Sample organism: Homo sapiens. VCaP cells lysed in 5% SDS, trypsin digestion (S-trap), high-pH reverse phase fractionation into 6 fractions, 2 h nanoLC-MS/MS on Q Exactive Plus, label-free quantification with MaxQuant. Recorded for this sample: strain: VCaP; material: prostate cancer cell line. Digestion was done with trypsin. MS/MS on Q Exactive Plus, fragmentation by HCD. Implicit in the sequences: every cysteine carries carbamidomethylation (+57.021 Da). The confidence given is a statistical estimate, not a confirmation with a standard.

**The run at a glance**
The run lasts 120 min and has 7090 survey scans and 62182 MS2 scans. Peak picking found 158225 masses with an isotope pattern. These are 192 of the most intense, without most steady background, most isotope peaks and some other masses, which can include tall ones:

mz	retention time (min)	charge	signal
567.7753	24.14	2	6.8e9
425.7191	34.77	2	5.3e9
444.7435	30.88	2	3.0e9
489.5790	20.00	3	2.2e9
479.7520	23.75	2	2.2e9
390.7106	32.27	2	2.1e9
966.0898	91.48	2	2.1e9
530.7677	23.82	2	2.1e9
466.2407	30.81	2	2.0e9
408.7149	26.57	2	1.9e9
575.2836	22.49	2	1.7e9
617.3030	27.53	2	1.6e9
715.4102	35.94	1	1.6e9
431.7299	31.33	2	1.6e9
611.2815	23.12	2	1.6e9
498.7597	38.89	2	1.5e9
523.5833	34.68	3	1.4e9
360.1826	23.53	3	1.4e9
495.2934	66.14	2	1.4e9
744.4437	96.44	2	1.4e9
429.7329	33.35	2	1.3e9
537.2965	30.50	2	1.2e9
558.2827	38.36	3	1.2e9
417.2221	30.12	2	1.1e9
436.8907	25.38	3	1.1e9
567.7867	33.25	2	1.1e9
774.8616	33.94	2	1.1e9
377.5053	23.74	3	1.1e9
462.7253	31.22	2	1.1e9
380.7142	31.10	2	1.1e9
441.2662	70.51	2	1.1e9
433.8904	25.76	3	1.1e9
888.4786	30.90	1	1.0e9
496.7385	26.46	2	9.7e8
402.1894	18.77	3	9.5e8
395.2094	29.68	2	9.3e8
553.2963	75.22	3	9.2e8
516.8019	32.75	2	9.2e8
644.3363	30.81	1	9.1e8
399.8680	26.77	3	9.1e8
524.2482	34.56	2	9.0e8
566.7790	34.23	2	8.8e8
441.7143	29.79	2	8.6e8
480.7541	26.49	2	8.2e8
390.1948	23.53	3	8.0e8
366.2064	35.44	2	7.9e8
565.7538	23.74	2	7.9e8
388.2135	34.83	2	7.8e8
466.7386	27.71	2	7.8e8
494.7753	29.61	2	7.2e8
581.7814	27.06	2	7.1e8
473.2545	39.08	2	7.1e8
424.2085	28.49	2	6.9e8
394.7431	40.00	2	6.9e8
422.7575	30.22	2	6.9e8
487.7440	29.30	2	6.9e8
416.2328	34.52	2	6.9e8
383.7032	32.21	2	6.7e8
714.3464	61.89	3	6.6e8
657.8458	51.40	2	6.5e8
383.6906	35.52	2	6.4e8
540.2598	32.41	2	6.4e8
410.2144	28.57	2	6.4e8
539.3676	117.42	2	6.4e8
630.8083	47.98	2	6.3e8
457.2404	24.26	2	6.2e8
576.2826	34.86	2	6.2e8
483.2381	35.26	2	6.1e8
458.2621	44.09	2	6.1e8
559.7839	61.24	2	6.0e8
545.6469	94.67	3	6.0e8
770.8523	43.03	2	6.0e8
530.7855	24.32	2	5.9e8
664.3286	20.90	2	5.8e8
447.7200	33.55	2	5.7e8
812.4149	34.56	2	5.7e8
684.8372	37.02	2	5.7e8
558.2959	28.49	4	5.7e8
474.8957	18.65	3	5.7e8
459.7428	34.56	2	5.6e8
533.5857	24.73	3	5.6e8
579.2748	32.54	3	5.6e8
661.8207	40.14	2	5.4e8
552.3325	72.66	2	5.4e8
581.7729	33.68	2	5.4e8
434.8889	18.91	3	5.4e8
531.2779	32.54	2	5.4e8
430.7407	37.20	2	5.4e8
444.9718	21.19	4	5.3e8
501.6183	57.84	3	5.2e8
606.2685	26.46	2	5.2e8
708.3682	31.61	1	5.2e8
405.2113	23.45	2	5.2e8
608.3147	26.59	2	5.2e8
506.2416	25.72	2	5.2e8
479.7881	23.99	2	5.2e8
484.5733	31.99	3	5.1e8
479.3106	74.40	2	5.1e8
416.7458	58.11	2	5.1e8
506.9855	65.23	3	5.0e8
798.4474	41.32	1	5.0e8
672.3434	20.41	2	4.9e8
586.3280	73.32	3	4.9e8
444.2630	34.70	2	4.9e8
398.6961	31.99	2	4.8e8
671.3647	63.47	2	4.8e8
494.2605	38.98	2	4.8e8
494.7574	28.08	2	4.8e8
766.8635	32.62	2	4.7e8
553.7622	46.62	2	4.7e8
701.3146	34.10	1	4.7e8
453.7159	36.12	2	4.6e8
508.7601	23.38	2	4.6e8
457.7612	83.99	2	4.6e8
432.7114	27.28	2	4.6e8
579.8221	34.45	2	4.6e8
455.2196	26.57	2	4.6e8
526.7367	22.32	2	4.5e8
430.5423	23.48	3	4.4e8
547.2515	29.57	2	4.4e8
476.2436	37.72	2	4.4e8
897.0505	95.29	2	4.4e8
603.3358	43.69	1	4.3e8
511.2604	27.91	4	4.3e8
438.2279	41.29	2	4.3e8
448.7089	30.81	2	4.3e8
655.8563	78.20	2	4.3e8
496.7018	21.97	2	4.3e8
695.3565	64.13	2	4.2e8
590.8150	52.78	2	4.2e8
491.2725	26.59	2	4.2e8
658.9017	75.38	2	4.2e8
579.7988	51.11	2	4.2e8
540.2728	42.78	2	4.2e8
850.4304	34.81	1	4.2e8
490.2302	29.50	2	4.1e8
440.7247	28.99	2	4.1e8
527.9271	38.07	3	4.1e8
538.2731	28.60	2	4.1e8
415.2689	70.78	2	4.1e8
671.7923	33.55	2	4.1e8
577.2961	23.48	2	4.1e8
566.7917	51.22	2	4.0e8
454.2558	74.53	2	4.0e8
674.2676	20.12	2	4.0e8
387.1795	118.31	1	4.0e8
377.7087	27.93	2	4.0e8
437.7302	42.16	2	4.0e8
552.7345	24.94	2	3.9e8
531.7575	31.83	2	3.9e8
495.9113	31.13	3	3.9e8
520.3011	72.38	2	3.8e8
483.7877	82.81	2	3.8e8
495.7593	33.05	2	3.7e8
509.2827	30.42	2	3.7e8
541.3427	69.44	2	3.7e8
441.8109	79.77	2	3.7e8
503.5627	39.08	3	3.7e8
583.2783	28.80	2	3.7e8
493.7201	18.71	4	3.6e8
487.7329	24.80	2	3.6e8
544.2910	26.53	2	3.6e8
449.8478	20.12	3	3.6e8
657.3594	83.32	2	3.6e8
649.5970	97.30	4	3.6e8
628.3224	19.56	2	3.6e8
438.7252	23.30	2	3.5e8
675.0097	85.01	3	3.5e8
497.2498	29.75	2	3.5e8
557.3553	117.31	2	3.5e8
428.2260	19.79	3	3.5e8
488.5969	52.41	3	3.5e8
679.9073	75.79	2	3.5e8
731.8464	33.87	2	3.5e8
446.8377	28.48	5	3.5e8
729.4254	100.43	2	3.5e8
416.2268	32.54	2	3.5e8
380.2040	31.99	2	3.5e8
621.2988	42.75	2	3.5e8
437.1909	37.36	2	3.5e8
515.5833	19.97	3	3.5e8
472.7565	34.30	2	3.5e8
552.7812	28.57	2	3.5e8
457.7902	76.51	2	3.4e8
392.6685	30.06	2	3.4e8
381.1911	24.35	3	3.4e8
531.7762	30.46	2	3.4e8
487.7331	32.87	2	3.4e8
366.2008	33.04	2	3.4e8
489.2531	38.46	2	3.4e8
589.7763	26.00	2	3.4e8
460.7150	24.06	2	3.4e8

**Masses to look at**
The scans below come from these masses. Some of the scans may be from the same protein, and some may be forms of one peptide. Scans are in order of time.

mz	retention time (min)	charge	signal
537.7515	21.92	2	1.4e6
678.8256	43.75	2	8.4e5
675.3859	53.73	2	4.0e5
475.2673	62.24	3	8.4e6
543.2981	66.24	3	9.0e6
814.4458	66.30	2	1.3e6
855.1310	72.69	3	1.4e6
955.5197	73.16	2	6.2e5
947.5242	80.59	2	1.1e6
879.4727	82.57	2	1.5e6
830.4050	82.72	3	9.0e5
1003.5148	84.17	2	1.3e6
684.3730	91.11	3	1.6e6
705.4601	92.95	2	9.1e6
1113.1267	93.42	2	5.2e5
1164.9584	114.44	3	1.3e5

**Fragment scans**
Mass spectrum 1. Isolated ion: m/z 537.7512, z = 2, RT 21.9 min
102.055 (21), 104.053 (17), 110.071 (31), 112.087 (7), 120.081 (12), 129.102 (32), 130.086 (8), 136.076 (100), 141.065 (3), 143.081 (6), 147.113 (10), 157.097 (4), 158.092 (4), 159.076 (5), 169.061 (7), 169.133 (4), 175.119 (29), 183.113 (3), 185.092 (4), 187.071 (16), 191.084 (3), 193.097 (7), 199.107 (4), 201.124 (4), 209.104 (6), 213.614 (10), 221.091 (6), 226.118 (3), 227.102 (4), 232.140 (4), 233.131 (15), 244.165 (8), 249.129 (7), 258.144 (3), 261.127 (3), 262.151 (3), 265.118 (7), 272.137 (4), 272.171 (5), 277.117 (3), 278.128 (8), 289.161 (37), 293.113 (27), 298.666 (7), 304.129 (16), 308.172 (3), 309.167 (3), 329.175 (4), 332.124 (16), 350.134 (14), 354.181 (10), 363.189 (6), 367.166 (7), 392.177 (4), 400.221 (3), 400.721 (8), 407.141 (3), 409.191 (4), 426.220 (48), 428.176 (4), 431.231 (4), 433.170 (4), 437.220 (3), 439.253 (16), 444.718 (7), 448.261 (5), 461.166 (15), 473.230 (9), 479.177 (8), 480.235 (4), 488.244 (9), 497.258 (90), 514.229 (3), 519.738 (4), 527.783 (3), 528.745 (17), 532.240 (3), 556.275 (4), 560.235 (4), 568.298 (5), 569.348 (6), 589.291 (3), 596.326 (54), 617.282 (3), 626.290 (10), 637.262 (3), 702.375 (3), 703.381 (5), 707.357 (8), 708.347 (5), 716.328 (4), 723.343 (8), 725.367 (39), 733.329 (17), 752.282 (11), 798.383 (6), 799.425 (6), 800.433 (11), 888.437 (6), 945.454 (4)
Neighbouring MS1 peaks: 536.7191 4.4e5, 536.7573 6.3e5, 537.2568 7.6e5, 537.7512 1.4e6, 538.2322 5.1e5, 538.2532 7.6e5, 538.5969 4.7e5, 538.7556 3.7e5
Best candidate: EGYEVAHGGR
Assignment confidence: 0.99
Close rivals: nothing close
Ions assigned: 102.055 -> a1, 110.071 -> imm H, 112.087 -> imm R-NH3, 136.076 -> imm Y, 158.092 -> y1-NH3, 159.076 -> a2, 169.061 -> b2-H2O, 175.119 -> y1, 187.071 -> b2, 193.097 -> internal GY-CO, 209.104 -> internal AH, 221.091 -> internal GY, 232.140 -> y2, 249.129 -> y5++, 265.118 -> internal YE-CO, 272.137 -> y3-NH3, 289.161 -> y3, 293.113 -> internal YE, 298.666 -> y6++, 308.172 -> internal VAH, 332.124 -> b3-H2O, 350.134 -> b3, 354.181 -> y7-H2O++, 363.189 -> y7++, 409.191 -> y4-NH3, 426.220 -> y4, 444.718 -> y8++, 461.166 -> b4-H2O, 473.230 -> y9++, 479.177 -> b4, 480.235 -> y5-NH3, 497.258 -> y5, 528.745 -> p-H2O++, 560.235 -> b5-H2O, 596.326 -> y6, 707.357 -> y7-H2O, 708.347 -> y7-NH3, 725.367 -> y7, 888.437 -> y8, 945.454 -> y9

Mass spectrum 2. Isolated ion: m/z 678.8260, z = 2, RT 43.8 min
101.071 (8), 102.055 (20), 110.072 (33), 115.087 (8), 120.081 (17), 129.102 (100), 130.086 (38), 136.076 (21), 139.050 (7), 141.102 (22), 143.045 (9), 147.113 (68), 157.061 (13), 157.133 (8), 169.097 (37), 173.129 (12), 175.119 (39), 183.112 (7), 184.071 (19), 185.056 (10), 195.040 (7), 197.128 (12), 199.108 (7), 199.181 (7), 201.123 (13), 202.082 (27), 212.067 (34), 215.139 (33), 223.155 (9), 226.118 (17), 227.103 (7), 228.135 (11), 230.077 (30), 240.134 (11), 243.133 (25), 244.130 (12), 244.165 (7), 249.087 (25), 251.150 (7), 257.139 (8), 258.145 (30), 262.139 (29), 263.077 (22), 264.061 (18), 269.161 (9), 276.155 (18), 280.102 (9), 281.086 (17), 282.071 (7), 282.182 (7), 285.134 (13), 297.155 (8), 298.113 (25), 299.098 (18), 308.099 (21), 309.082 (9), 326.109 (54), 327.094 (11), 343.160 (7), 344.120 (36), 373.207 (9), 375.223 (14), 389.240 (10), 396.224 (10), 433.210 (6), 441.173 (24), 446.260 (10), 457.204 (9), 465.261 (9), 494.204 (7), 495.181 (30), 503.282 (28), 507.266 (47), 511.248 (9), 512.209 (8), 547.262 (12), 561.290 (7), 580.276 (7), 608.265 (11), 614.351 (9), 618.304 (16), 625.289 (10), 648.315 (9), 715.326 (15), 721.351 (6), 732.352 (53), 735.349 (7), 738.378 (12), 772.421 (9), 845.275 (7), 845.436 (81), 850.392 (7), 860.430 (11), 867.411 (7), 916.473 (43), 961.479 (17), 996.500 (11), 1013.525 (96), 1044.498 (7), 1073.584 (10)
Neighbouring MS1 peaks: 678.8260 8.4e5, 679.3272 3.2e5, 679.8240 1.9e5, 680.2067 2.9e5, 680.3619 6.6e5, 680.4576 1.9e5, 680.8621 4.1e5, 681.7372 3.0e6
Best candidate: (fo)-NSNPALNDNLEK
Assignment confidence: 0.85
Close rivals: nothing close
Ions assigned: 102.055 -> imm E, 129.102 -> y1-H2O, 130.086 -> y1-NH3, 141.102 -> internal PA-CO, 143.045 -> b1, 147.113 -> y1, 169.097 -> internal PA, 202.082 -> a2, 212.067 -> b2-H2O, 215.139 -> internal LE-CO, 228.135 -> internal LN, 230.077 -> b2, 243.133 -> internal LE, 258.145 -> y2-H2O, 276.155 -> y2, 282.182 -> internal PAL, 326.109 -> b3-H2O, 327.094 -> b3-NH3, 343.160 -> internal LND, 344.120 -> b3, 389.240 -> y3, 396.224 -> internal NPAL, 441.173 -> b4, 457.204 -> internal LNDN, 495.181 -> b5-NH3, 503.282 -> y4, 507.266 -> y9++, 511.248 -> internal PALND, 512.209 -> b5, 608.265 -> b6-NH3, 618.304 -> y5, 625.289 -> b6, 715.326 -> y6-NH3, 732.352 -> y6, 845.436 -> y7, 916.473 -> y8, 996.500 -> y9-NH3, 1013.525 -> y9

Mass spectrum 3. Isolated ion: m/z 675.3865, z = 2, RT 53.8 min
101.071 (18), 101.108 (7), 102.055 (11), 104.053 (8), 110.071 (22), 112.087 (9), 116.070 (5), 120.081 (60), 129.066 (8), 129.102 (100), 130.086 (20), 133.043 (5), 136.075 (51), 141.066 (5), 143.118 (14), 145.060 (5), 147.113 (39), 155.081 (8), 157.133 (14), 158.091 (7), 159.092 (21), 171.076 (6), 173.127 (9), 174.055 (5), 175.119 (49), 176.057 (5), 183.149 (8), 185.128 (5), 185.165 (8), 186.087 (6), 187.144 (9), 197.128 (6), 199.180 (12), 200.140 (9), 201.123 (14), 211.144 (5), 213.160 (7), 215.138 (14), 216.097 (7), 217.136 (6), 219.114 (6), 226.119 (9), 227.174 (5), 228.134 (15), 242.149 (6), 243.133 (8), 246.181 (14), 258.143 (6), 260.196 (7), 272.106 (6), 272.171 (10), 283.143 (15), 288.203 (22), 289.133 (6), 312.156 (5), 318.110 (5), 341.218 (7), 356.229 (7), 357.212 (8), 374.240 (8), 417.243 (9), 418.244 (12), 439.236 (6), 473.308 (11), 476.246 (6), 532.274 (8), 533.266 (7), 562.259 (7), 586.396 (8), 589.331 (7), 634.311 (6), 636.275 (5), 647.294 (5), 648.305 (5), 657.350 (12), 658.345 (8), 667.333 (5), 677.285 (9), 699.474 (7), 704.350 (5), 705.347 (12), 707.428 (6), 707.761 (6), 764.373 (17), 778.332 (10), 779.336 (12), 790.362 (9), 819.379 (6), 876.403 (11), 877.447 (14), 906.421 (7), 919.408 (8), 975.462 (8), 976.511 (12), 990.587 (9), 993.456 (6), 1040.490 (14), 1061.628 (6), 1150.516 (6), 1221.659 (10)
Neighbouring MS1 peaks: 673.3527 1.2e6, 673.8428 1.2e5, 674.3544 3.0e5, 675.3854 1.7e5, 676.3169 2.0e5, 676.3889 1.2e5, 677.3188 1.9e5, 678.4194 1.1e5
Best candidate: KCAYQILVQVK
Assignment confidence: 0.99
Close rivals: nothing close
Ions assigned: 101.071 -> imm Q, 101.108 -> a1, 129.102 -> y1-H2O, 130.086 -> y1-NH3, 133.043 -> imm C(cam), 136.075 -> imm Y, 147.113 -> y1, 246.181 -> y2, 272.106 -> b2-NH3, 289.133 -> b2, 341.218 -> internal LVQ, 356.229 -> y3-H2O, 357.212 -> y3-NH3, 374.240 -> y3, 439.236 -> b7++, 473.308 -> y4, 476.246 -> internal AYQI, 586.396 -> y5, 699.474 -> y6, 764.373 -> b6, 877.447 -> b7, 976.511 -> b8, 990.587 -> y8, 1061.628 -> y9, 1221.659 -> y10

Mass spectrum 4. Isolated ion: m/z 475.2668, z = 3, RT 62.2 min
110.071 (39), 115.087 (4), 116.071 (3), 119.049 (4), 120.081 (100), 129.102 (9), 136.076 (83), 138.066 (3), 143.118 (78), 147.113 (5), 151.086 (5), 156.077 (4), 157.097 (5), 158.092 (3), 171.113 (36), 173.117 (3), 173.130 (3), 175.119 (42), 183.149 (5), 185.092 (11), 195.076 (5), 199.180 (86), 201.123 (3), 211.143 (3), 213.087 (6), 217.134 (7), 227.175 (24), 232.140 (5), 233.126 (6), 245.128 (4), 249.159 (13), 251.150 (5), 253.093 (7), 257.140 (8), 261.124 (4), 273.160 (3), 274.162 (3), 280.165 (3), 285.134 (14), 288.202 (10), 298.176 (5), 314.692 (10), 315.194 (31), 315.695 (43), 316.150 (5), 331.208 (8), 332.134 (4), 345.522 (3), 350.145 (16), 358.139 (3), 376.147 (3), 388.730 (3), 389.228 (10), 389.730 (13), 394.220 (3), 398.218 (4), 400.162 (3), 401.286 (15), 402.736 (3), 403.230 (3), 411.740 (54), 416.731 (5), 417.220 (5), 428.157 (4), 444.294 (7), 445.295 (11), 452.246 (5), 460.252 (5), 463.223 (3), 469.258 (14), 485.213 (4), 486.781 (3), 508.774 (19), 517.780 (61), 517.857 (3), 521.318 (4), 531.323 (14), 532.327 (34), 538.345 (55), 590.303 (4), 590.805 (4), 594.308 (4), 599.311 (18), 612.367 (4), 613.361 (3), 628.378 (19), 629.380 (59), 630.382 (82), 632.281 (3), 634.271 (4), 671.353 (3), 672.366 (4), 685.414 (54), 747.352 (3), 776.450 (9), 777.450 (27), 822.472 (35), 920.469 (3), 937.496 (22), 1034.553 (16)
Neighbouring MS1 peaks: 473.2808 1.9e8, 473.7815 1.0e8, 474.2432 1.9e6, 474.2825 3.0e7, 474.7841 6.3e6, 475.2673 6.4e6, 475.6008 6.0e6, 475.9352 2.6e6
Best candidate: LLYPDHFHLLR
Assignment confidence: 0.99
Close rivals: nothing close
Ions assigned: 110.071 -> imm H, 120.081 -> imm F, 136.076 -> imm Y, 158.092 -> y1-NH3, 175.119 -> y1, 185.092 -> internal PD-CO, 199.180 -> a2, 213.087 -> internal PD, 227.175 -> b2, 233.126 -> internal YP-CO, 251.150 -> internal HL, 253.093 -> internal DH, 257.140 -> internal HF-CO, 261.124 -> internal YP, 285.134 -> internal HF, 288.202 -> y2, 345.522 -> y8+++, 350.145 -> internal PDH, 376.147 -> internal YPD, 398.218 -> internal FHL, 400.162 -> internal DHF, 401.286 -> y3, 403.230 -> y6-NH3++, 411.740 -> y6++, 460.252 -> y7-H2O++, 469.258 -> y7++, 508.774 -> y8-H2O++, 517.780 -> y8++, 521.318 -> y4-NH3, 538.345 -> y4, 590.303 -> y9-H2O++, 590.805 -> y9-H2O++ iso1, 599.311 -> y9++, 634.271 -> internal PDHFH, 685.414 -> y5, 747.352 -> internal PDHFHL, 822.472 -> y6, 920.469 -> y7-NH3, 937.496 -> y7, 1034.553 -> y8

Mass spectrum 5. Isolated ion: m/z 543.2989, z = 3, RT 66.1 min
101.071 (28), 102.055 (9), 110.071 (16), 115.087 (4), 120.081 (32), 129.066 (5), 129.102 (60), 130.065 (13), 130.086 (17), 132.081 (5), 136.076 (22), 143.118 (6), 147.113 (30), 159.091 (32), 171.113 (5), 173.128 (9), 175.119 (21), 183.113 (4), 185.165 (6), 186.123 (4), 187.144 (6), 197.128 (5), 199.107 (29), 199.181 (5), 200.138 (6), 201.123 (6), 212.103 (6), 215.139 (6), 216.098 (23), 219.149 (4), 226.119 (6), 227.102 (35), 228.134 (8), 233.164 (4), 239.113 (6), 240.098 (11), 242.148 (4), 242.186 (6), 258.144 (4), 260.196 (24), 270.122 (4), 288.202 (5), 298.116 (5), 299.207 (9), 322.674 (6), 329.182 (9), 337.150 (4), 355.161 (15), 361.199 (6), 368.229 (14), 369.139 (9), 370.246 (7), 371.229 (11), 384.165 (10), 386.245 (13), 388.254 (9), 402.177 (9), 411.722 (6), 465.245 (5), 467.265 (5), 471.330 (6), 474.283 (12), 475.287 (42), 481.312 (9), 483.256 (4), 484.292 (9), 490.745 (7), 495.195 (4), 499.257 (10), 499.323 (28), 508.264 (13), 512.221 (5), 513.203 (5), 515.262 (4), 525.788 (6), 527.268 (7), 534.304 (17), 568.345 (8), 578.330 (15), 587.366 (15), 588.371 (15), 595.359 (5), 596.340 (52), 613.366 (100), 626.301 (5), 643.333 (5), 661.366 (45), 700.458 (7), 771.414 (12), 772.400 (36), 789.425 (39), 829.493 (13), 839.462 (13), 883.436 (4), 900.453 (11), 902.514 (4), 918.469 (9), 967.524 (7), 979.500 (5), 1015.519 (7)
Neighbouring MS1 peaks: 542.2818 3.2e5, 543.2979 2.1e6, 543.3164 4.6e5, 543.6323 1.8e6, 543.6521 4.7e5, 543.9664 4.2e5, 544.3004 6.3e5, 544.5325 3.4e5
Best candidate: KGISLNPEQWSQLK
Assignment confidence: 0.99
Close rivals: nothing close
Ions assigned: 101.071 -> imm Q, 102.055 -> imm E, 129.102 -> y1-H2O, 130.086 -> y1-NH3, 143.118 -> internal GI-CO, 147.113 -> y1, 159.091 -> imm W, 171.113 -> internal GI, 173.128 -> internal IS-CO, 183.113 -> internal IS-H2O, 186.123 -> b2, 199.107 -> internal PE-CO, 200.138 -> internal LN-CO, 201.123 -> internal IS, 212.103 -> internal NP, 216.098 -> internal SQ, 227.102 -> internal PE, 228.134 -> internal LN, 242.148 -> internal QL, 242.186 -> y2-H2O, 258.144 -> internal GIS, 260.196 -> y2, 299.207 -> b3, 322.674 -> y5-NH3++, 329.182 -> internal SQL, 337.150 -> internal PEQ-H2O, 355.161 -> internal PEQ, 368.229 -> b4-H2O, 370.246 -> y3-H2O, 371.229 -> y3-NH3, 384.165 -> internal QWS-H2O, 388.254 -> y3, 402.177 -> internal QWS, 411.722 -> b8-NH3++, 471.330 -> a5, 475.287 -> y4, 481.312 -> b5-H2O, 499.257 -> y8-H2O++, 499.323 -> b5, 508.264 -> y8++, 515.262 -> internal WSQL, 595.359 -> b6-H2O, 596.340 -> b6-NH3, 613.366 -> b6, 661.366 -> y5, 771.414 -> y6-H2O, 772.400 -> y6-NH3, 789.425 -> y6, 839.462 -> b8, 900.453 -> y7-H2O, 918.469 -> y7, 967.524 -> b9, 1015.519 -> y8

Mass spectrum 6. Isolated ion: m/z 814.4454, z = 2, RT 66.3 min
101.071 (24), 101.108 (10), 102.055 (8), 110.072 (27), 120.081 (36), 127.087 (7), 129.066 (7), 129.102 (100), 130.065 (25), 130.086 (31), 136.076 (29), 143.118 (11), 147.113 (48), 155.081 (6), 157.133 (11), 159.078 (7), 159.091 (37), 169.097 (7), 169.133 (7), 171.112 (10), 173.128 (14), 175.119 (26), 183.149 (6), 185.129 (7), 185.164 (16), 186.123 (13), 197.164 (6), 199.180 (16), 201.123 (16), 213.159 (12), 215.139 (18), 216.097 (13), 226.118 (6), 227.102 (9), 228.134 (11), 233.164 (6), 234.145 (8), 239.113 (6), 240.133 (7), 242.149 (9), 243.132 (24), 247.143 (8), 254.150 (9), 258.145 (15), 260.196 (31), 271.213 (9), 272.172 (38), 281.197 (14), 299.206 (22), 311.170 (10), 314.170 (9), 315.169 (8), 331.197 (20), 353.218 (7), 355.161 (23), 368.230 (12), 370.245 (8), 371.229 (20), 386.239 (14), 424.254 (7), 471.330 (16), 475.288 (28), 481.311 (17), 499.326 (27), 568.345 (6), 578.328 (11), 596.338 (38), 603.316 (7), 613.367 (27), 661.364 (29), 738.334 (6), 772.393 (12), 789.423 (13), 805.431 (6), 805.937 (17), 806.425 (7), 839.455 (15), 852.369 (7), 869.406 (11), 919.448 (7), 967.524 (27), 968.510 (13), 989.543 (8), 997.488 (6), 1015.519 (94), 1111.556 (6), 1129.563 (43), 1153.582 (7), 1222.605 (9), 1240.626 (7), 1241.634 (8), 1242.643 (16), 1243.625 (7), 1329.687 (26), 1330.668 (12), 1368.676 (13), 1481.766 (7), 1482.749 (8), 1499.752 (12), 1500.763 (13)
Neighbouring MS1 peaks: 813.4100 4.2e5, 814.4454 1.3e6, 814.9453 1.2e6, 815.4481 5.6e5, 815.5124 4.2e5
The same neutral mass as scan 5, at another charge and at about the same time. The peaks in common include scan 5's b8, b9, y1, y2, y4, y5, y6 and y8.
Best candidate: KGISLNPEQWSQLK
Assignment confidence: 0.99
Close rivals: nothing close
Ions assigned: 101.071 -> imm Q, 101.108 -> a1, 102.055 -> imm E, 129.102 -> y1-H2O, 130.086 -> y1-NH3, 143.118 -> internal GI-CO, 147.113 -> y1, 159.091 -> imm W, 169.097 -> b2-NH3, 171.112 -> internal GI, 173.128 -> internal IS-CO, 186.123 -> b2, 201.123 -> internal IS, 216.097 -> internal SQ, 227.102 -> internal PE, 228.134 -> internal LN, 240.133 -> internal GIS-H2O, 242.149 -> internal QL, 258.145 -> internal GIS, 260.196 -> y2, 271.213 -> a3, 281.197 -> b3-H2O, 299.206 -> b3, 355.161 -> internal PEQ, 368.230 -> b4-H2O, 370.245 -> y3-H2O, 371.229 -> y3-NH3, 386.239 -> b4, 471.330 -> a5, 475.288 -> y4, 481.311 -> b5-H2O, 499.326 -> b5, 596.338 -> b6-NH3, 613.367 -> b6, 661.364 -> y5, 772.393 -> y6-NH3, 789.423 -> y6, 805.431 -> p-H2O++, 805.937 -> p-NH3++, 839.455 -> b8, 967.524 -> b9, 1015.519 -> y8, 1111.556 -> y9-H2O, 1129.563 -> y9, 1153.582 -> b10, 1222.605 -> b11-H2O, 1240.626 -> b11, 1241.634 -> b11 iso1, 1242.643 -> y10, 1329.687 -> y11, 1368.676 -> b12, 1481.766 -> b13, 1482.749 -> y13-NH3

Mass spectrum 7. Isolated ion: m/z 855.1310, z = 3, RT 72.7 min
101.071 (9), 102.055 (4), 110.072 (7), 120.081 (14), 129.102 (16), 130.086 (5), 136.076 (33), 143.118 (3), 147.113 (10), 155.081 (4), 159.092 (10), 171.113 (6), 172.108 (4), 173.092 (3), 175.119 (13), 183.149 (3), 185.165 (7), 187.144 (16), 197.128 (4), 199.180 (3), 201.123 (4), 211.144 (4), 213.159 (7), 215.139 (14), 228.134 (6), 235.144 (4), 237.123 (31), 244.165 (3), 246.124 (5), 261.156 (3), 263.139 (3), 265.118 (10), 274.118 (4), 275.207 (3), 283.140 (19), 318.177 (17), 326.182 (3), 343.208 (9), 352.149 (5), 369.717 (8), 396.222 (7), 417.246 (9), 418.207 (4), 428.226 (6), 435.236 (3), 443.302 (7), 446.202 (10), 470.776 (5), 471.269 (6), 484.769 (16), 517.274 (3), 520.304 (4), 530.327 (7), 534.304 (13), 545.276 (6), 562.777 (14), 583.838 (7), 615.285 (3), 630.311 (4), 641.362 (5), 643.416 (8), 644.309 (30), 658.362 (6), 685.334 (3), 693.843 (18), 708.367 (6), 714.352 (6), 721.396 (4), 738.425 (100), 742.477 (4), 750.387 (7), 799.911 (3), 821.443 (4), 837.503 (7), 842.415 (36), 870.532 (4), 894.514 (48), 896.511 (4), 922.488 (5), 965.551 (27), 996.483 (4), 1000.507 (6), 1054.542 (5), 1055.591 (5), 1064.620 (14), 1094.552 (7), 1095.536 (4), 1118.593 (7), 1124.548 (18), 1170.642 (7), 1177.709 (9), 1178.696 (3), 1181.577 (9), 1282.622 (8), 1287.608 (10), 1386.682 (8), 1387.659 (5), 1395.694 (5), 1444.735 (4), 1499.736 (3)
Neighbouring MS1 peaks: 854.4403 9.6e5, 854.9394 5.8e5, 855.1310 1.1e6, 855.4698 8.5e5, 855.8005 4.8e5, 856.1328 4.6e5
Best candidate: ATFASHVQPGQYVLVAGVPGLQPAR
Assignment confidence: 0.99
Close rivals: nothing close
Ions assigned: 101.071 -> imm Q, 110.072 -> imm H, 120.081 -> imm F, 136.076 -> imm Y, 143.118 -> internal VA-CO, 155.081 -> b2-H2O, 171.113 -> internal VA, 172.108 -> y3++, 173.092 -> b2, 175.119 -> y1, 185.165 -> internal VL-CO, 197.128 -> internal VP, 213.159 -> internal VL, 228.134 -> internal VQ, 235.144 -> internal YV-CO, 263.139 -> internal YV, 283.140 -> internal QPG, 326.182 -> y3-NH3, 343.208 -> y3, 369.717 -> y7++, 396.222 -> internal PGLQ, 446.202 -> internal PGQY, 471.269 -> y4, 562.777 -> b11++, 615.285 -> b6, 644.309 -> b12++, 685.334 -> b13-NH3++, 693.843 -> b13++, 714.352 -> b7, 721.396 -> y7-NH3, 738.425 -> y7, 750.387 -> b14++, 799.911 -> b15++, 837.503 -> y8, 842.415 -> b8, 894.514 -> y9, 965.551 -> y10, 996.483 -> b10, 1064.620 -> y11, 1124.548 -> b11, 1177.709 -> y12, 1287.608 -> b12, 1386.682 -> b13
Probable second peptide in the scan: TYSWDNAQVILVGNK (2+, m/z 854.45): 147.113 -> y1, 261.156 -> y2, 265.118 -> b2, 318.177 -> y3, 352.149 -> b3, 417.246 -> y4, 530.327 -> y5, 643.416 -> y6, 742.477 -> y7, 1170.642 -> y11

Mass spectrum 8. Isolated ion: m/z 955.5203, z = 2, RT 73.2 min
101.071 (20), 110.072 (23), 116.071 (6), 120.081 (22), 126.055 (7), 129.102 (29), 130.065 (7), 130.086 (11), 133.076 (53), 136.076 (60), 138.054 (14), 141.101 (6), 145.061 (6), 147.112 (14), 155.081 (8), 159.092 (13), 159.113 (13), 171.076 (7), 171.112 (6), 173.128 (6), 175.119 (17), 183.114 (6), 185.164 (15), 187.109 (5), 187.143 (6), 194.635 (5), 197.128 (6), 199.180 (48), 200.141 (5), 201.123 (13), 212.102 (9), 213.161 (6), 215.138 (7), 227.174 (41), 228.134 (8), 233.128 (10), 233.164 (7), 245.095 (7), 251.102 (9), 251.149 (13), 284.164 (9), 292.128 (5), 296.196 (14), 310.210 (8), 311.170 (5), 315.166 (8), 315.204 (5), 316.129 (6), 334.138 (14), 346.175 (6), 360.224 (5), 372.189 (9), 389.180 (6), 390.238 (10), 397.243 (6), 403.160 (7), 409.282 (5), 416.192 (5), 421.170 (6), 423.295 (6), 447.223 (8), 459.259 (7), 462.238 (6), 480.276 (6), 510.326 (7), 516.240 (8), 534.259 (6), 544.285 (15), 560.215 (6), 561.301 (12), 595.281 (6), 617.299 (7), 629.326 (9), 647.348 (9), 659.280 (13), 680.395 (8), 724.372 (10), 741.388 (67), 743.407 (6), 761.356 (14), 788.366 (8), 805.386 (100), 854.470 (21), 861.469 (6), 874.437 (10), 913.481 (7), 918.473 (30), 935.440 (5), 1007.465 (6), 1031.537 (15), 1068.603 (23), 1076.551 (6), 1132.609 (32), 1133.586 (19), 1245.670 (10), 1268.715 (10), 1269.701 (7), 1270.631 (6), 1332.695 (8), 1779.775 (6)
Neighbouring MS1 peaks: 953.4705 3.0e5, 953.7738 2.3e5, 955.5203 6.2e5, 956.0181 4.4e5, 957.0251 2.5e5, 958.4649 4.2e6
Best candidate: LIYSTSITLLPM(ox)SNNVK
Assignment confidence: 0.99
Close rivals: nothing close
Ions assigned: 129.102 -> y1-H2O, 130.086 -> y1-NH3, 136.076 -> imm Y, 147.112 -> y1, 199.180 -> a2, 227.174 -> b2, 360.224 -> y3, 390.238 -> b3, 459.259 -> b4-H2O, 560.215 -> internal PM(ox)SNN, 561.301 -> y5, 647.348 -> b6-H2O, 659.280 -> internal PM(ox)SNNV, 741.388 -> y7-CH4SO, 788.366 -> y7-NH3, 805.386 -> y7, 854.470 -> y8-CH4SO, 861.469 -> b8-H2O, 918.473 -> y8, 1031.537 -> y9, 1068.603 -> y10-CH4SO, 1132.609 -> y10, 1245.670 -> y11, 1268.715 -> y12-CH4SO, 1332.695 -> y12

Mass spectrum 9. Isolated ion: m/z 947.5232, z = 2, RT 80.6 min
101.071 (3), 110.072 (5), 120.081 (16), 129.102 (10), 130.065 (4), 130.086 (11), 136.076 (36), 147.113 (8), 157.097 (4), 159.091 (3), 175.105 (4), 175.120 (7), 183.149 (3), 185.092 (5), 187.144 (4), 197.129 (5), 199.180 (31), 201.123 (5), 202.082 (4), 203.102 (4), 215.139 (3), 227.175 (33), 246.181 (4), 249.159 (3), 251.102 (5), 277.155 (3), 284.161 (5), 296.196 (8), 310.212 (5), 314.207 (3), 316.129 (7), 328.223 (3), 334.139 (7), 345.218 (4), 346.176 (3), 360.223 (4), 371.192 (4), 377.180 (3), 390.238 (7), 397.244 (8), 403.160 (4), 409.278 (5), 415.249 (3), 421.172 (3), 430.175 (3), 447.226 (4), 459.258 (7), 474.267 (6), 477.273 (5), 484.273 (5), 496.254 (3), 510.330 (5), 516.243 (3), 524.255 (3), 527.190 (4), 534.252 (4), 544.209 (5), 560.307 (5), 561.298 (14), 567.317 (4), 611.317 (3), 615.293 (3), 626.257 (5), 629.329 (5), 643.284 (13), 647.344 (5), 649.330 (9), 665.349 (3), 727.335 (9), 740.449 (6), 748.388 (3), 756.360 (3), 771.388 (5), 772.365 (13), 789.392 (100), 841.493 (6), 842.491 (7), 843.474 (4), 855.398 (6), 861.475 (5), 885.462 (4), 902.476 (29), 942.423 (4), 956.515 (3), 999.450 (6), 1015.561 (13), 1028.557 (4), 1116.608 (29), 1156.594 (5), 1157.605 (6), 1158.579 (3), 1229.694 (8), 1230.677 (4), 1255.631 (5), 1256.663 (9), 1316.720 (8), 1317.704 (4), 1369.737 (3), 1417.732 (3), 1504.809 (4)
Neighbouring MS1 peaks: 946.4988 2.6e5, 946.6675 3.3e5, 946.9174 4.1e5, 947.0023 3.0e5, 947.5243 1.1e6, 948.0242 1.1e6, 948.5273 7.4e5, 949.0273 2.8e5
Against scan 8, this peptide measures about 15.99 Da lighter. Recurring here: scan 8's b2, b3, y1, y3 and y5. Moved by the same mass: scan 8's y7 to 789.392, y8 to 902.476, y9 to 1015.561, y10 to 1116.608, y11 to 1229.694.
Best candidate: LIYSTSITLLPMSNNVK
Assignment confidence: 0.99
Close rivals: nothing close
Ions assigned: 129.102 -> y1-H2O, 130.086 -> y1-NH3, 136.076 -> imm Y, 147.113 -> y1, 187.144 -> internal IT-CO, 197.129 -> internal IT-H2O, 199.180 -> a2, 201.123 -> internal SI, 202.082 -> internal SN, 215.139 -> internal IT, 227.175 -> b2, 246.181 -> y2, 249.159 -> internal IY-CO, 251.102 -> internal YS, 277.155 -> internal IY, 310.212 -> internal ITL-H2O, 328.223 -> internal ITL, 360.223 -> y3, 390.238 -> b3, 430.175 -> internal PMSN, 459.258 -> b4-H2O, 474.267 -> y4, 477.273 -> b4, 560.307 -> b5-H2O, 561.298 -> y5, 643.284 -> internal PMSNNV, 647.344 -> b6-H2O, 665.349 -> b6, 771.388 -> y7-H2O, 772.365 -> y7-NH3, 789.392 -> y7, 861.475 -> b8-H2O, 902.476 -> y8, 1015.561 -> y9, 1116.608 -> y10, 1229.694 -> y11, 1316.720 -> y12, 1504.809 -> y14
Probable second peptide in the scan: AFTGFIVEADTPGIQIGR (2+, m/z 946.50): 175.120 -> y1, 377.180 -> b4, 841.493 -> y8, 956.515 -> y9, 1156.594 -> y11

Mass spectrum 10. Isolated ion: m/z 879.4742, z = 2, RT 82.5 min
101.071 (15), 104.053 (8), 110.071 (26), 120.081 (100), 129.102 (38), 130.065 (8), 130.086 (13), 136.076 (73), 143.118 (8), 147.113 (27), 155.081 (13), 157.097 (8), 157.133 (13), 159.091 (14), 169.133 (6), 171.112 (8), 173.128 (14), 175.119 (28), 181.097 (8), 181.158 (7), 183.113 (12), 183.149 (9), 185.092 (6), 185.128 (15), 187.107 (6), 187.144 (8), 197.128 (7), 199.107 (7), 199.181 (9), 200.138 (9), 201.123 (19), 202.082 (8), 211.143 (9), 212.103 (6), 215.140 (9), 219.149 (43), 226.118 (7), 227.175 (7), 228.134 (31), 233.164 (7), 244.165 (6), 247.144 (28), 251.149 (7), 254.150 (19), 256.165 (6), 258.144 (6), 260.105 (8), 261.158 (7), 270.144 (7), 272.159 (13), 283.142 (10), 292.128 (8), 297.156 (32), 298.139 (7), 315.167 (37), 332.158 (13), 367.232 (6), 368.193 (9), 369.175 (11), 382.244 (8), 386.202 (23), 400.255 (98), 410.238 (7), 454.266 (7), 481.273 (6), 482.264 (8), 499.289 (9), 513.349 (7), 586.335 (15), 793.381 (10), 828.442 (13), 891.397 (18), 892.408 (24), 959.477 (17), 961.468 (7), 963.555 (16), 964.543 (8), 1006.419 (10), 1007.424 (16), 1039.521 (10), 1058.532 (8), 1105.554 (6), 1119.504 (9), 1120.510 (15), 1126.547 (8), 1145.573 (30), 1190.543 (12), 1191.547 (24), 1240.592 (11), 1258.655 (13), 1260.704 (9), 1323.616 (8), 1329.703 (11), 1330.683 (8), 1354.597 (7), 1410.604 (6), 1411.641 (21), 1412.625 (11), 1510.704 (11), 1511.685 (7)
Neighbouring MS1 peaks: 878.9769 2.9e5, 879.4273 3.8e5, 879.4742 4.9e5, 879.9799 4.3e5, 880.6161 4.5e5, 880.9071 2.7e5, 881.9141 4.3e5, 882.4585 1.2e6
Best candidate: LNSLAISVMNQWPGVK with an M+1 precursor
Assignment confidence: 0.99
Close rivals: nothing close
Ions assigned: 101.071 -> imm Q, 104.053 -> imm M, 129.102 -> y1-H2O, 130.086 -> y1-NH3, 147.113 -> y1, 159.091 -> imm W, 200.138 -> a2, 228.134 -> b2, 254.150 -> internal PGV, 272.159 -> internal SLA, 297.156 -> b3-H2O, 298.139 -> b3-NH3, 315.167 -> b3, 382.244 -> y4-H2O, 386.202 -> internal NSLA, 400.255 -> y4, 410.238 -> b4-H2O, 481.273 -> b5-H2O, 482.264 -> b5-NH3, 499.289 -> b5, 586.335 -> y5, 828.442 -> y7, 959.477 -> y8, 1058.532 -> y9, 1145.573 -> y10, 1258.655 -> y11, 1329.703 -> y12

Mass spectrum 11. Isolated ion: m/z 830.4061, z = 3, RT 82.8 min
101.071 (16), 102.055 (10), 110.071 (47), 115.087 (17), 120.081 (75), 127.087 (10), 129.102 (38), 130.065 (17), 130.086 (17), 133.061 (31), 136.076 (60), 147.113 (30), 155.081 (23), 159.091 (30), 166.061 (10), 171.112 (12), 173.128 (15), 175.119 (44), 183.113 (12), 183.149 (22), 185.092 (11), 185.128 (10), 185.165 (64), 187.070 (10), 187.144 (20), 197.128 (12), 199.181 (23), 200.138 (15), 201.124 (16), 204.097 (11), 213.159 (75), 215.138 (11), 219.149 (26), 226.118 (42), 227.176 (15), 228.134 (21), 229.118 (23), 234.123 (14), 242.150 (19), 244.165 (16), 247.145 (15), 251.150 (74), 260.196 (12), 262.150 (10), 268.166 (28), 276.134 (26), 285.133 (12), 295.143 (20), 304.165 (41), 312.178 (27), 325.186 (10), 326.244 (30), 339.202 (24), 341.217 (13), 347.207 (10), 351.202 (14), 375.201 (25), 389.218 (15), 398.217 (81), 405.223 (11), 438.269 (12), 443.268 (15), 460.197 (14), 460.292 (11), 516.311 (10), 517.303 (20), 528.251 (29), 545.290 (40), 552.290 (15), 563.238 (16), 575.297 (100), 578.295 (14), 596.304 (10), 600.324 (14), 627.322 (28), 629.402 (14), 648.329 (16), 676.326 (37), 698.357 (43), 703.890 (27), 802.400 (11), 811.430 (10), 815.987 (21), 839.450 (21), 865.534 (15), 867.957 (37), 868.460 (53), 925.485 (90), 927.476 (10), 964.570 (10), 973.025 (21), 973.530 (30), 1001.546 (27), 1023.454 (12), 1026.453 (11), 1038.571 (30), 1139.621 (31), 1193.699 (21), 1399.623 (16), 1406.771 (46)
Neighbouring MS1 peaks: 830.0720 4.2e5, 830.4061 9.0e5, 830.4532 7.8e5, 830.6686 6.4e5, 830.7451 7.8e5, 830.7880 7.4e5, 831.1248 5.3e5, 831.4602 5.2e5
Best candidate: IVLLWVNNHFNDFEGDPAMTR with an M+1 precursor
Assignment confidence: 0.20
Close rivals: IVLLWVN(deam)NHFNDFEGDPAMTR (0.10); IVLLWVNN(deam)HFNDFEGDPAMTR (0.10); IVLLWVNNHFN(deam)DFEGDPAMTR (0.05)
Deamidation and a 13C precursor both add about 1 Da.
Ions assigned (top candidate): 102.055 -> imm E, 110.071 -> imm H, 120.081 -> imm F, 159.091 -> imm W, 175.119 -> y1, 185.165 -> a2, 213.159 -> b2, 326.244 -> b3, 575.297 -> y5, 1023.454 -> y9

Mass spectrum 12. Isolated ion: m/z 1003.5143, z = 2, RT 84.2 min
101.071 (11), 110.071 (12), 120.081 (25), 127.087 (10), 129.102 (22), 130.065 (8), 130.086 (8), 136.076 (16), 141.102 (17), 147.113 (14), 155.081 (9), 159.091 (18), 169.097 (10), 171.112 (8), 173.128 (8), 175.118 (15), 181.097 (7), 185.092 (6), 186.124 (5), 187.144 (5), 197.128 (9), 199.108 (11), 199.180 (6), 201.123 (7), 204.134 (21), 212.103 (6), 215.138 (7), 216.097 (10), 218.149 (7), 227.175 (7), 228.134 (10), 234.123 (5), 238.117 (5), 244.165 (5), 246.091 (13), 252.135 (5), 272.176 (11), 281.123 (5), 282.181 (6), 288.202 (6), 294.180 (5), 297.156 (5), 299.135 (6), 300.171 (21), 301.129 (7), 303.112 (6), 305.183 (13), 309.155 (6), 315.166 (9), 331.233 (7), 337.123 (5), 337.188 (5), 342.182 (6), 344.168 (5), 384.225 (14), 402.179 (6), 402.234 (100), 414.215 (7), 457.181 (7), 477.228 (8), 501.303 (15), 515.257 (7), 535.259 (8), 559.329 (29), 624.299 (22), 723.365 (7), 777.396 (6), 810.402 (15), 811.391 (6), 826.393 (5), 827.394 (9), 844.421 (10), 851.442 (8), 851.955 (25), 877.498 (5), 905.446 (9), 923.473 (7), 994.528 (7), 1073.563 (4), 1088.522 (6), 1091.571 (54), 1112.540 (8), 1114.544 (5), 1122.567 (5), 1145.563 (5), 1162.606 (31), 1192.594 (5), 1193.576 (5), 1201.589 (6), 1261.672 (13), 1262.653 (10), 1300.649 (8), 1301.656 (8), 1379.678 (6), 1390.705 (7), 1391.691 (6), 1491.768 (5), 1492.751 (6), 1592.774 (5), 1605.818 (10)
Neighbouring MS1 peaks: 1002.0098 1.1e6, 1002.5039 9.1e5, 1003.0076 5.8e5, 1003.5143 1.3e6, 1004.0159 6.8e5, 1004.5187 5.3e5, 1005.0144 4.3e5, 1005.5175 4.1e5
Best candidate: LWNTTEVAPALSVFNDTK
Assignment confidence: 0.99
Close rivals: nothing close
Ions assigned: 120.081 -> imm F, 129.102 -> y1-H2O, 130.086 -> y1-NH3, 147.113 -> y1, 159.091 -> imm W, 272.176 -> a2, 282.181 -> internal PAL, 300.171 -> b2, 402.179 -> internal WNT, 414.215 -> b3, 477.228 -> y4, 515.257 -> b4, 624.299 -> y5, 723.365 -> y6, 810.402 -> y7, 827.394 -> b7-NH3, 844.421 -> b7, 923.473 -> y8, 994.528 -> y9, 1073.563 -> y10-H2O, 1091.571 -> y10, 1145.563 -> y11-NH3, 1162.606 -> y11, 1261.672 -> y12, 1390.705 -> y13, 1491.768 -> y14

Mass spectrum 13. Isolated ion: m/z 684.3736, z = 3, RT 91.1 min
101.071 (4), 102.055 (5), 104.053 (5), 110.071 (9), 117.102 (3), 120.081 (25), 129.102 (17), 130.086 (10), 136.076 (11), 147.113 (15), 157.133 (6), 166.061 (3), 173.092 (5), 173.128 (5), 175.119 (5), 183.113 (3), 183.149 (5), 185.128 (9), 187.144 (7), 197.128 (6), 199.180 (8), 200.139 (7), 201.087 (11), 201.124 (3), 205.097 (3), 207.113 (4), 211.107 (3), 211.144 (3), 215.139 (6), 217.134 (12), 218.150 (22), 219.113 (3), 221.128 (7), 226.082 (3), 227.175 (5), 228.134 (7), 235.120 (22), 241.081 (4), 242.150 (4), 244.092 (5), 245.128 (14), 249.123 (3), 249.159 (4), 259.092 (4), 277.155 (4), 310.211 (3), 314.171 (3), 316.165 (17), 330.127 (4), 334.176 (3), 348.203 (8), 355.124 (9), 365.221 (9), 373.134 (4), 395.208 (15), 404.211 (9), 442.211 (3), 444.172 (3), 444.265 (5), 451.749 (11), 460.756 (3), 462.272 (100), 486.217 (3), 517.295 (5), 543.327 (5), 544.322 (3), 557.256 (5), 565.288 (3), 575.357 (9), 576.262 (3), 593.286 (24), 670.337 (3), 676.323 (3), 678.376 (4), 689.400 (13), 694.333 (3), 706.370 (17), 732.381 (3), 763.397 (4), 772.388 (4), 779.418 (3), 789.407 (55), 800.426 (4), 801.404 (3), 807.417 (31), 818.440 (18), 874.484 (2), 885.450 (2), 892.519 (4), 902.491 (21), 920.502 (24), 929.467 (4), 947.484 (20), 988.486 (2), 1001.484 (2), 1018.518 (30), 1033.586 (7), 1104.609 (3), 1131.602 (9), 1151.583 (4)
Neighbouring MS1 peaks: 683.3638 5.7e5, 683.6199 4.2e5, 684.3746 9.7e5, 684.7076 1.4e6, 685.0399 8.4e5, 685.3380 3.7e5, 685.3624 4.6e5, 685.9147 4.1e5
Best candidate: PHINMLTILAEENLPFAK
Assignment confidence: 0.99
Close rivals: nothing close
Ions assigned: 102.055 -> imm E, 104.053 -> imm M, 110.071 -> imm H, 120.081 -> imm F, 129.102 -> y1-H2O, 130.086 -> y1-NH3, 147.113 -> y1, 157.133 -> internal LA-CO, 173.092 -> internal AE-CO, 183.113 -> y3++, 183.149 -> internal LP-CO, 185.128 -> internal LA, 187.144 -> internal LT-CO, 197.128 -> internal LT-H2O, 199.180 -> internal IL-CO, 200.139 -> y2-H2O, 201.087 -> internal AE, 201.124 -> y2-NH3, 211.144 -> internal LP, 215.139 -> internal LT, 217.134 -> internal PF-CO, 218.150 -> y2, 219.113 -> internal FA, 226.082 -> internal EN-H2O, 227.175 -> internal IL, 228.134 -> internal IN, 235.120 -> b2, 241.081 -> internal EE-H2O, 244.092 -> internal EN, 245.128 -> internal PF, 259.092 -> internal EE, 314.171 -> internal LAE, 316.165 -> internal PFA, 330.127 -> internal AEE, 348.203 -> b3, 355.124 -> internal EEN-H2O, 365.221 -> y3, 373.134 -> internal EEN, 395.208 -> b7-H2O++, 404.211 -> b7++, 444.172 -> internal AEEN, 451.749 -> b8-H2O++, 460.756 -> b8++, 462.272 -> y4, 486.217 -> internal EENL, 517.295 -> b9++, 565.288 -> a5, 575.357 -> y5, 576.262 -> b5-NH3, 593.286 -> b5, 678.376 -> a6, 689.400 -> y6, 706.370 -> b6, 779.418 -> a7, 789.407 -> b7-H2O, 800.426 -> y7-H2O, 807.417 -> b7, 818.440 -> y7, 902.491 -> b8-H2O, 920.502 -> b8, 929.467 -> y8-H2O, 947.484 -> y8, 1018.518 -> y9, 1033.586 -> b9, 1131.602 -> y10

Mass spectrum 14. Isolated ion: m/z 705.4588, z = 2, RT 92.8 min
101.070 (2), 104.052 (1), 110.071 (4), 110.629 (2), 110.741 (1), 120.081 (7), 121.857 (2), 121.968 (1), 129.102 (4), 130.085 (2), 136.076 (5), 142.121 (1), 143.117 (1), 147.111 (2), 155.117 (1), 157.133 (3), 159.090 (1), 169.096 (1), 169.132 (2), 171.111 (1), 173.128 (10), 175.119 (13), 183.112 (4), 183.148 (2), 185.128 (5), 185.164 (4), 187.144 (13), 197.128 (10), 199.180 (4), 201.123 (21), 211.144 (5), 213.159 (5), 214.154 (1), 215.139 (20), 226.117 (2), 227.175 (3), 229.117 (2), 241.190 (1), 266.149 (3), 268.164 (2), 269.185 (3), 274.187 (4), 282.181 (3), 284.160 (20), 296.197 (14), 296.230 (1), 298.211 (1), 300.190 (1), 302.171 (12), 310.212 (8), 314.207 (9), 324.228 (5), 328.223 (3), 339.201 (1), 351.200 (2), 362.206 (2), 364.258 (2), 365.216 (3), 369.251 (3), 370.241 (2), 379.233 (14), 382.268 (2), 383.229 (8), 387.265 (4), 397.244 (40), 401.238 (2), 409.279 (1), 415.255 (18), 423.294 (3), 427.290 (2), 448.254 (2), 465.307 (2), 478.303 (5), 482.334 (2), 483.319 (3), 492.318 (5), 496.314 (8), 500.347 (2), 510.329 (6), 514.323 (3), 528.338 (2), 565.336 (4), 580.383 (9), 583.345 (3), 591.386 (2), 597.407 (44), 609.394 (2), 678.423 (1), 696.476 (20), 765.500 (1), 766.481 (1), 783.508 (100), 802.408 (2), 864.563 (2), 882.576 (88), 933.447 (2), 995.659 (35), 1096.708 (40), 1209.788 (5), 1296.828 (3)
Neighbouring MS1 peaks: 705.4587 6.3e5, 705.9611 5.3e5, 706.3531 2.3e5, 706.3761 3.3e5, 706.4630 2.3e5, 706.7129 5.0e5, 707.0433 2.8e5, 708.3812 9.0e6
Best candidate: ISITLVSVPLIVR
Assignment confidence: 0.99
Close rivals: nothing close
Ions assigned: 169.132 -> internal VP-CO, 173.128 -> a2, 175.119 -> y1, 183.112 -> b2-H2O, 183.148 -> internal PL-CO, 185.164 -> internal LV-CO, 187.144 -> internal IT-CO, 197.128 -> internal VP, 199.180 -> internal LI-CO, 201.123 -> b2, 211.144 -> internal PL, 213.159 -> internal LV, 215.139 -> internal IT, 227.175 -> internal LI, 266.149 -> internal SVP-H2O, 274.187 -> y2, 282.181 -> internal LVS-H2O, 284.160 -> internal SVP, 296.197 -> b3-H2O, 300.190 -> internal LVS, 302.171 -> internal SIT, 310.212 -> internal VPL, 314.207 -> b3, 324.228 -> internal PLI, 328.223 -> internal ITL, 370.241 -> y3-NH3, 383.229 -> internal VSVP, 397.244 -> b4-H2O, 401.238 -> internal TLVS, 415.255 -> b4, 423.294 -> internal VPLI, 427.290 -> internal ITLV, 500.347 -> a5, 510.329 -> b5-H2O, 528.338 -> b5, 580.383 -> y5-NH3, 597.407 -> y5, 609.394 -> b6-H2O, 696.476 -> y6, 765.500 -> y7-H2O, 766.481 -> y7-NH3, 783.508 -> y7, 864.563 -> y8-H2O, 882.576 -> y8, 995.659 -> y9, 1096.708 -> y10, 1209.788 -> y11, 1296.828 -> y12

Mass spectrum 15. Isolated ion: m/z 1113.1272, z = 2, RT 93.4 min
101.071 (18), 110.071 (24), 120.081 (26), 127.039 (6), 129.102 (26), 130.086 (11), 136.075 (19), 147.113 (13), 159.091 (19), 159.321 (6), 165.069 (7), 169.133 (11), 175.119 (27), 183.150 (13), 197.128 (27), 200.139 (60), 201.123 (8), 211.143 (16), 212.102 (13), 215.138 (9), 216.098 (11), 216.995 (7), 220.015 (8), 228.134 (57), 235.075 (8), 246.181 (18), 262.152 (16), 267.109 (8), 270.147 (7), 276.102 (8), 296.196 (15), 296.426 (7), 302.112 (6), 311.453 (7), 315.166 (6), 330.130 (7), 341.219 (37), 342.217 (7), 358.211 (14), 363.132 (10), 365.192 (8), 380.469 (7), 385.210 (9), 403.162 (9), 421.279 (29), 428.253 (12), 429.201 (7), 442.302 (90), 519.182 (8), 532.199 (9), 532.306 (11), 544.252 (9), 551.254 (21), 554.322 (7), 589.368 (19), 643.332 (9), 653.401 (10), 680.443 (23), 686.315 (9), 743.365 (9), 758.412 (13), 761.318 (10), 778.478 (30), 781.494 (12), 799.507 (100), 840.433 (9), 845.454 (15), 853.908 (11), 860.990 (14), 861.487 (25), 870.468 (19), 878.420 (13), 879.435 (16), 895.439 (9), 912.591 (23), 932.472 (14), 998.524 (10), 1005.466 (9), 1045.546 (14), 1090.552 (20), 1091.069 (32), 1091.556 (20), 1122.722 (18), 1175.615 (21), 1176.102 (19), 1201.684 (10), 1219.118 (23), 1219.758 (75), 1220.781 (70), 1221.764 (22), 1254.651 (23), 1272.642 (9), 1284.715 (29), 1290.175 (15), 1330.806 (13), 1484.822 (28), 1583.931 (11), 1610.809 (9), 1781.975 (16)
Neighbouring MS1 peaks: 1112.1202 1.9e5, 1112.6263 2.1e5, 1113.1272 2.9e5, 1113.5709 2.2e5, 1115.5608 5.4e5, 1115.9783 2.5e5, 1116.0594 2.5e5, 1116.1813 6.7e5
Best candidate: NILSSQSM(ox)QPPIIPLFPVVK with an M+1 precursor
Assignment confidence: 0.99
Close rivals: nothing close
Ions assigned: 101.071 -> imm Q, 120.081 -> imm F, 129.102 -> y1-H2O, 130.086 -> y1-NH3, 147.113 -> y1, 200.139 -> a2, 228.134 -> b2, 246.181 -> y2, 296.196 -> internal PVV, 341.219 -> b3, 358.211 -> internal PLF, 363.132 -> internal QSM(ox), 421.279 -> internal PPII, 428.253 -> b4, 442.302 -> y4, 589.368 -> y5, 653.401 -> internal PLFPVV, 799.507 -> y7, 912.591 -> y8, 1005.466 -> b9, 1122.722 -> y10, 1330.806 -> y12-NH3

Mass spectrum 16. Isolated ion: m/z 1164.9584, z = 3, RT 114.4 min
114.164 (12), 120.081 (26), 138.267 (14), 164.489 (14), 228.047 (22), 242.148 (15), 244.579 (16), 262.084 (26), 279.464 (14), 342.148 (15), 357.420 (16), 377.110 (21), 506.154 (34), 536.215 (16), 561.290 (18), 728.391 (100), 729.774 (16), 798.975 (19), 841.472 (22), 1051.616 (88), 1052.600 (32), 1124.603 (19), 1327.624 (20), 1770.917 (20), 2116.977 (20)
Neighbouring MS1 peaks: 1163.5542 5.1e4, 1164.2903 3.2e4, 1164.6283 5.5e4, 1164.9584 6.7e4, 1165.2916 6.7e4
Best candidate: CTDEVNALVLQTQQEIIENLKPLLPAGIQDK with an M+2 precursor
Assignment confidence: 0.55
Close rivals: nothing close
Ions assigned: 242.148 -> internal LQ, 262.084 -> b2, 377.110 -> b3, 506.154 -> b4, 728.391 -> y7, 841.472 -> y8, 1051.616 -> y10, 1327.624 -> b12-NH3

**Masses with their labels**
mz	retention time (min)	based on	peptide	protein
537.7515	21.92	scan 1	EGYEVAHGGR	PPP5C
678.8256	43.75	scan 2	(fo)-NSNPALNDNLEK	CLIC1
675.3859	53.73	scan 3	KCAYQILVQVK	PPP5C
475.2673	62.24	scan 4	LLYPDHFHLLR	PPP5C
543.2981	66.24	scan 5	KGISLNPEQWSQLK	SUB1
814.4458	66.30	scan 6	KGISLNPEQWSQLK	SUB1
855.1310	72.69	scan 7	ATFASHVQPGQYVLVAGVPGLQPAR	IHH
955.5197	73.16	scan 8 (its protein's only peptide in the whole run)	LIYSTSITLLPM(ox)SNNVK	MT-ND2 (rests on one peptide)
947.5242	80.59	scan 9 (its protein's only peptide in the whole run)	LIYSTSITLLPMSNNVK	MT-ND2 (rests on one peptide)
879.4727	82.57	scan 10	LNSLAISVMNQWPGVK with an M+1 precursor	IHH
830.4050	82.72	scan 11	IVLLWVNNHFNDFEGDPAMTR with an M+1 precursor (only a guess)	RAPGEF6, if the peptide is right
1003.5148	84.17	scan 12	LWNTTEVAPALSVFNDTK	STRN
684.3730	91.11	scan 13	PHINMLTILAEENLPFAK	PCF11
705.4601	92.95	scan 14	ISITLVSVPLIVR	FAM210B
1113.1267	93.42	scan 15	NILSSQSM(ox)QPPIIPLFPVVK with an M+1 precursor	RAPGEF6
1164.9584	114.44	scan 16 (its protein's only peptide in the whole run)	CTDEVNALVLQTQQEIIENLKPLLPAGIQDK with an M+2 precursor (uncertain)	MFN1, if the peptide is right (rests on one peptide)

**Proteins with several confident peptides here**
- Scans 1, 3 and 4: 3 peptides of Serine/threonine-protein phosphatase 5 (PPP5C, P53041). These scans cover residues 207-217, 291-301 and 432-441 of its 499 residues.
- Scans 7 and 10: 2 peptides of Indian hedgehog protein (IHH, Q14623). These scans cover residues 111-126 and 292-316 of its 411 residues.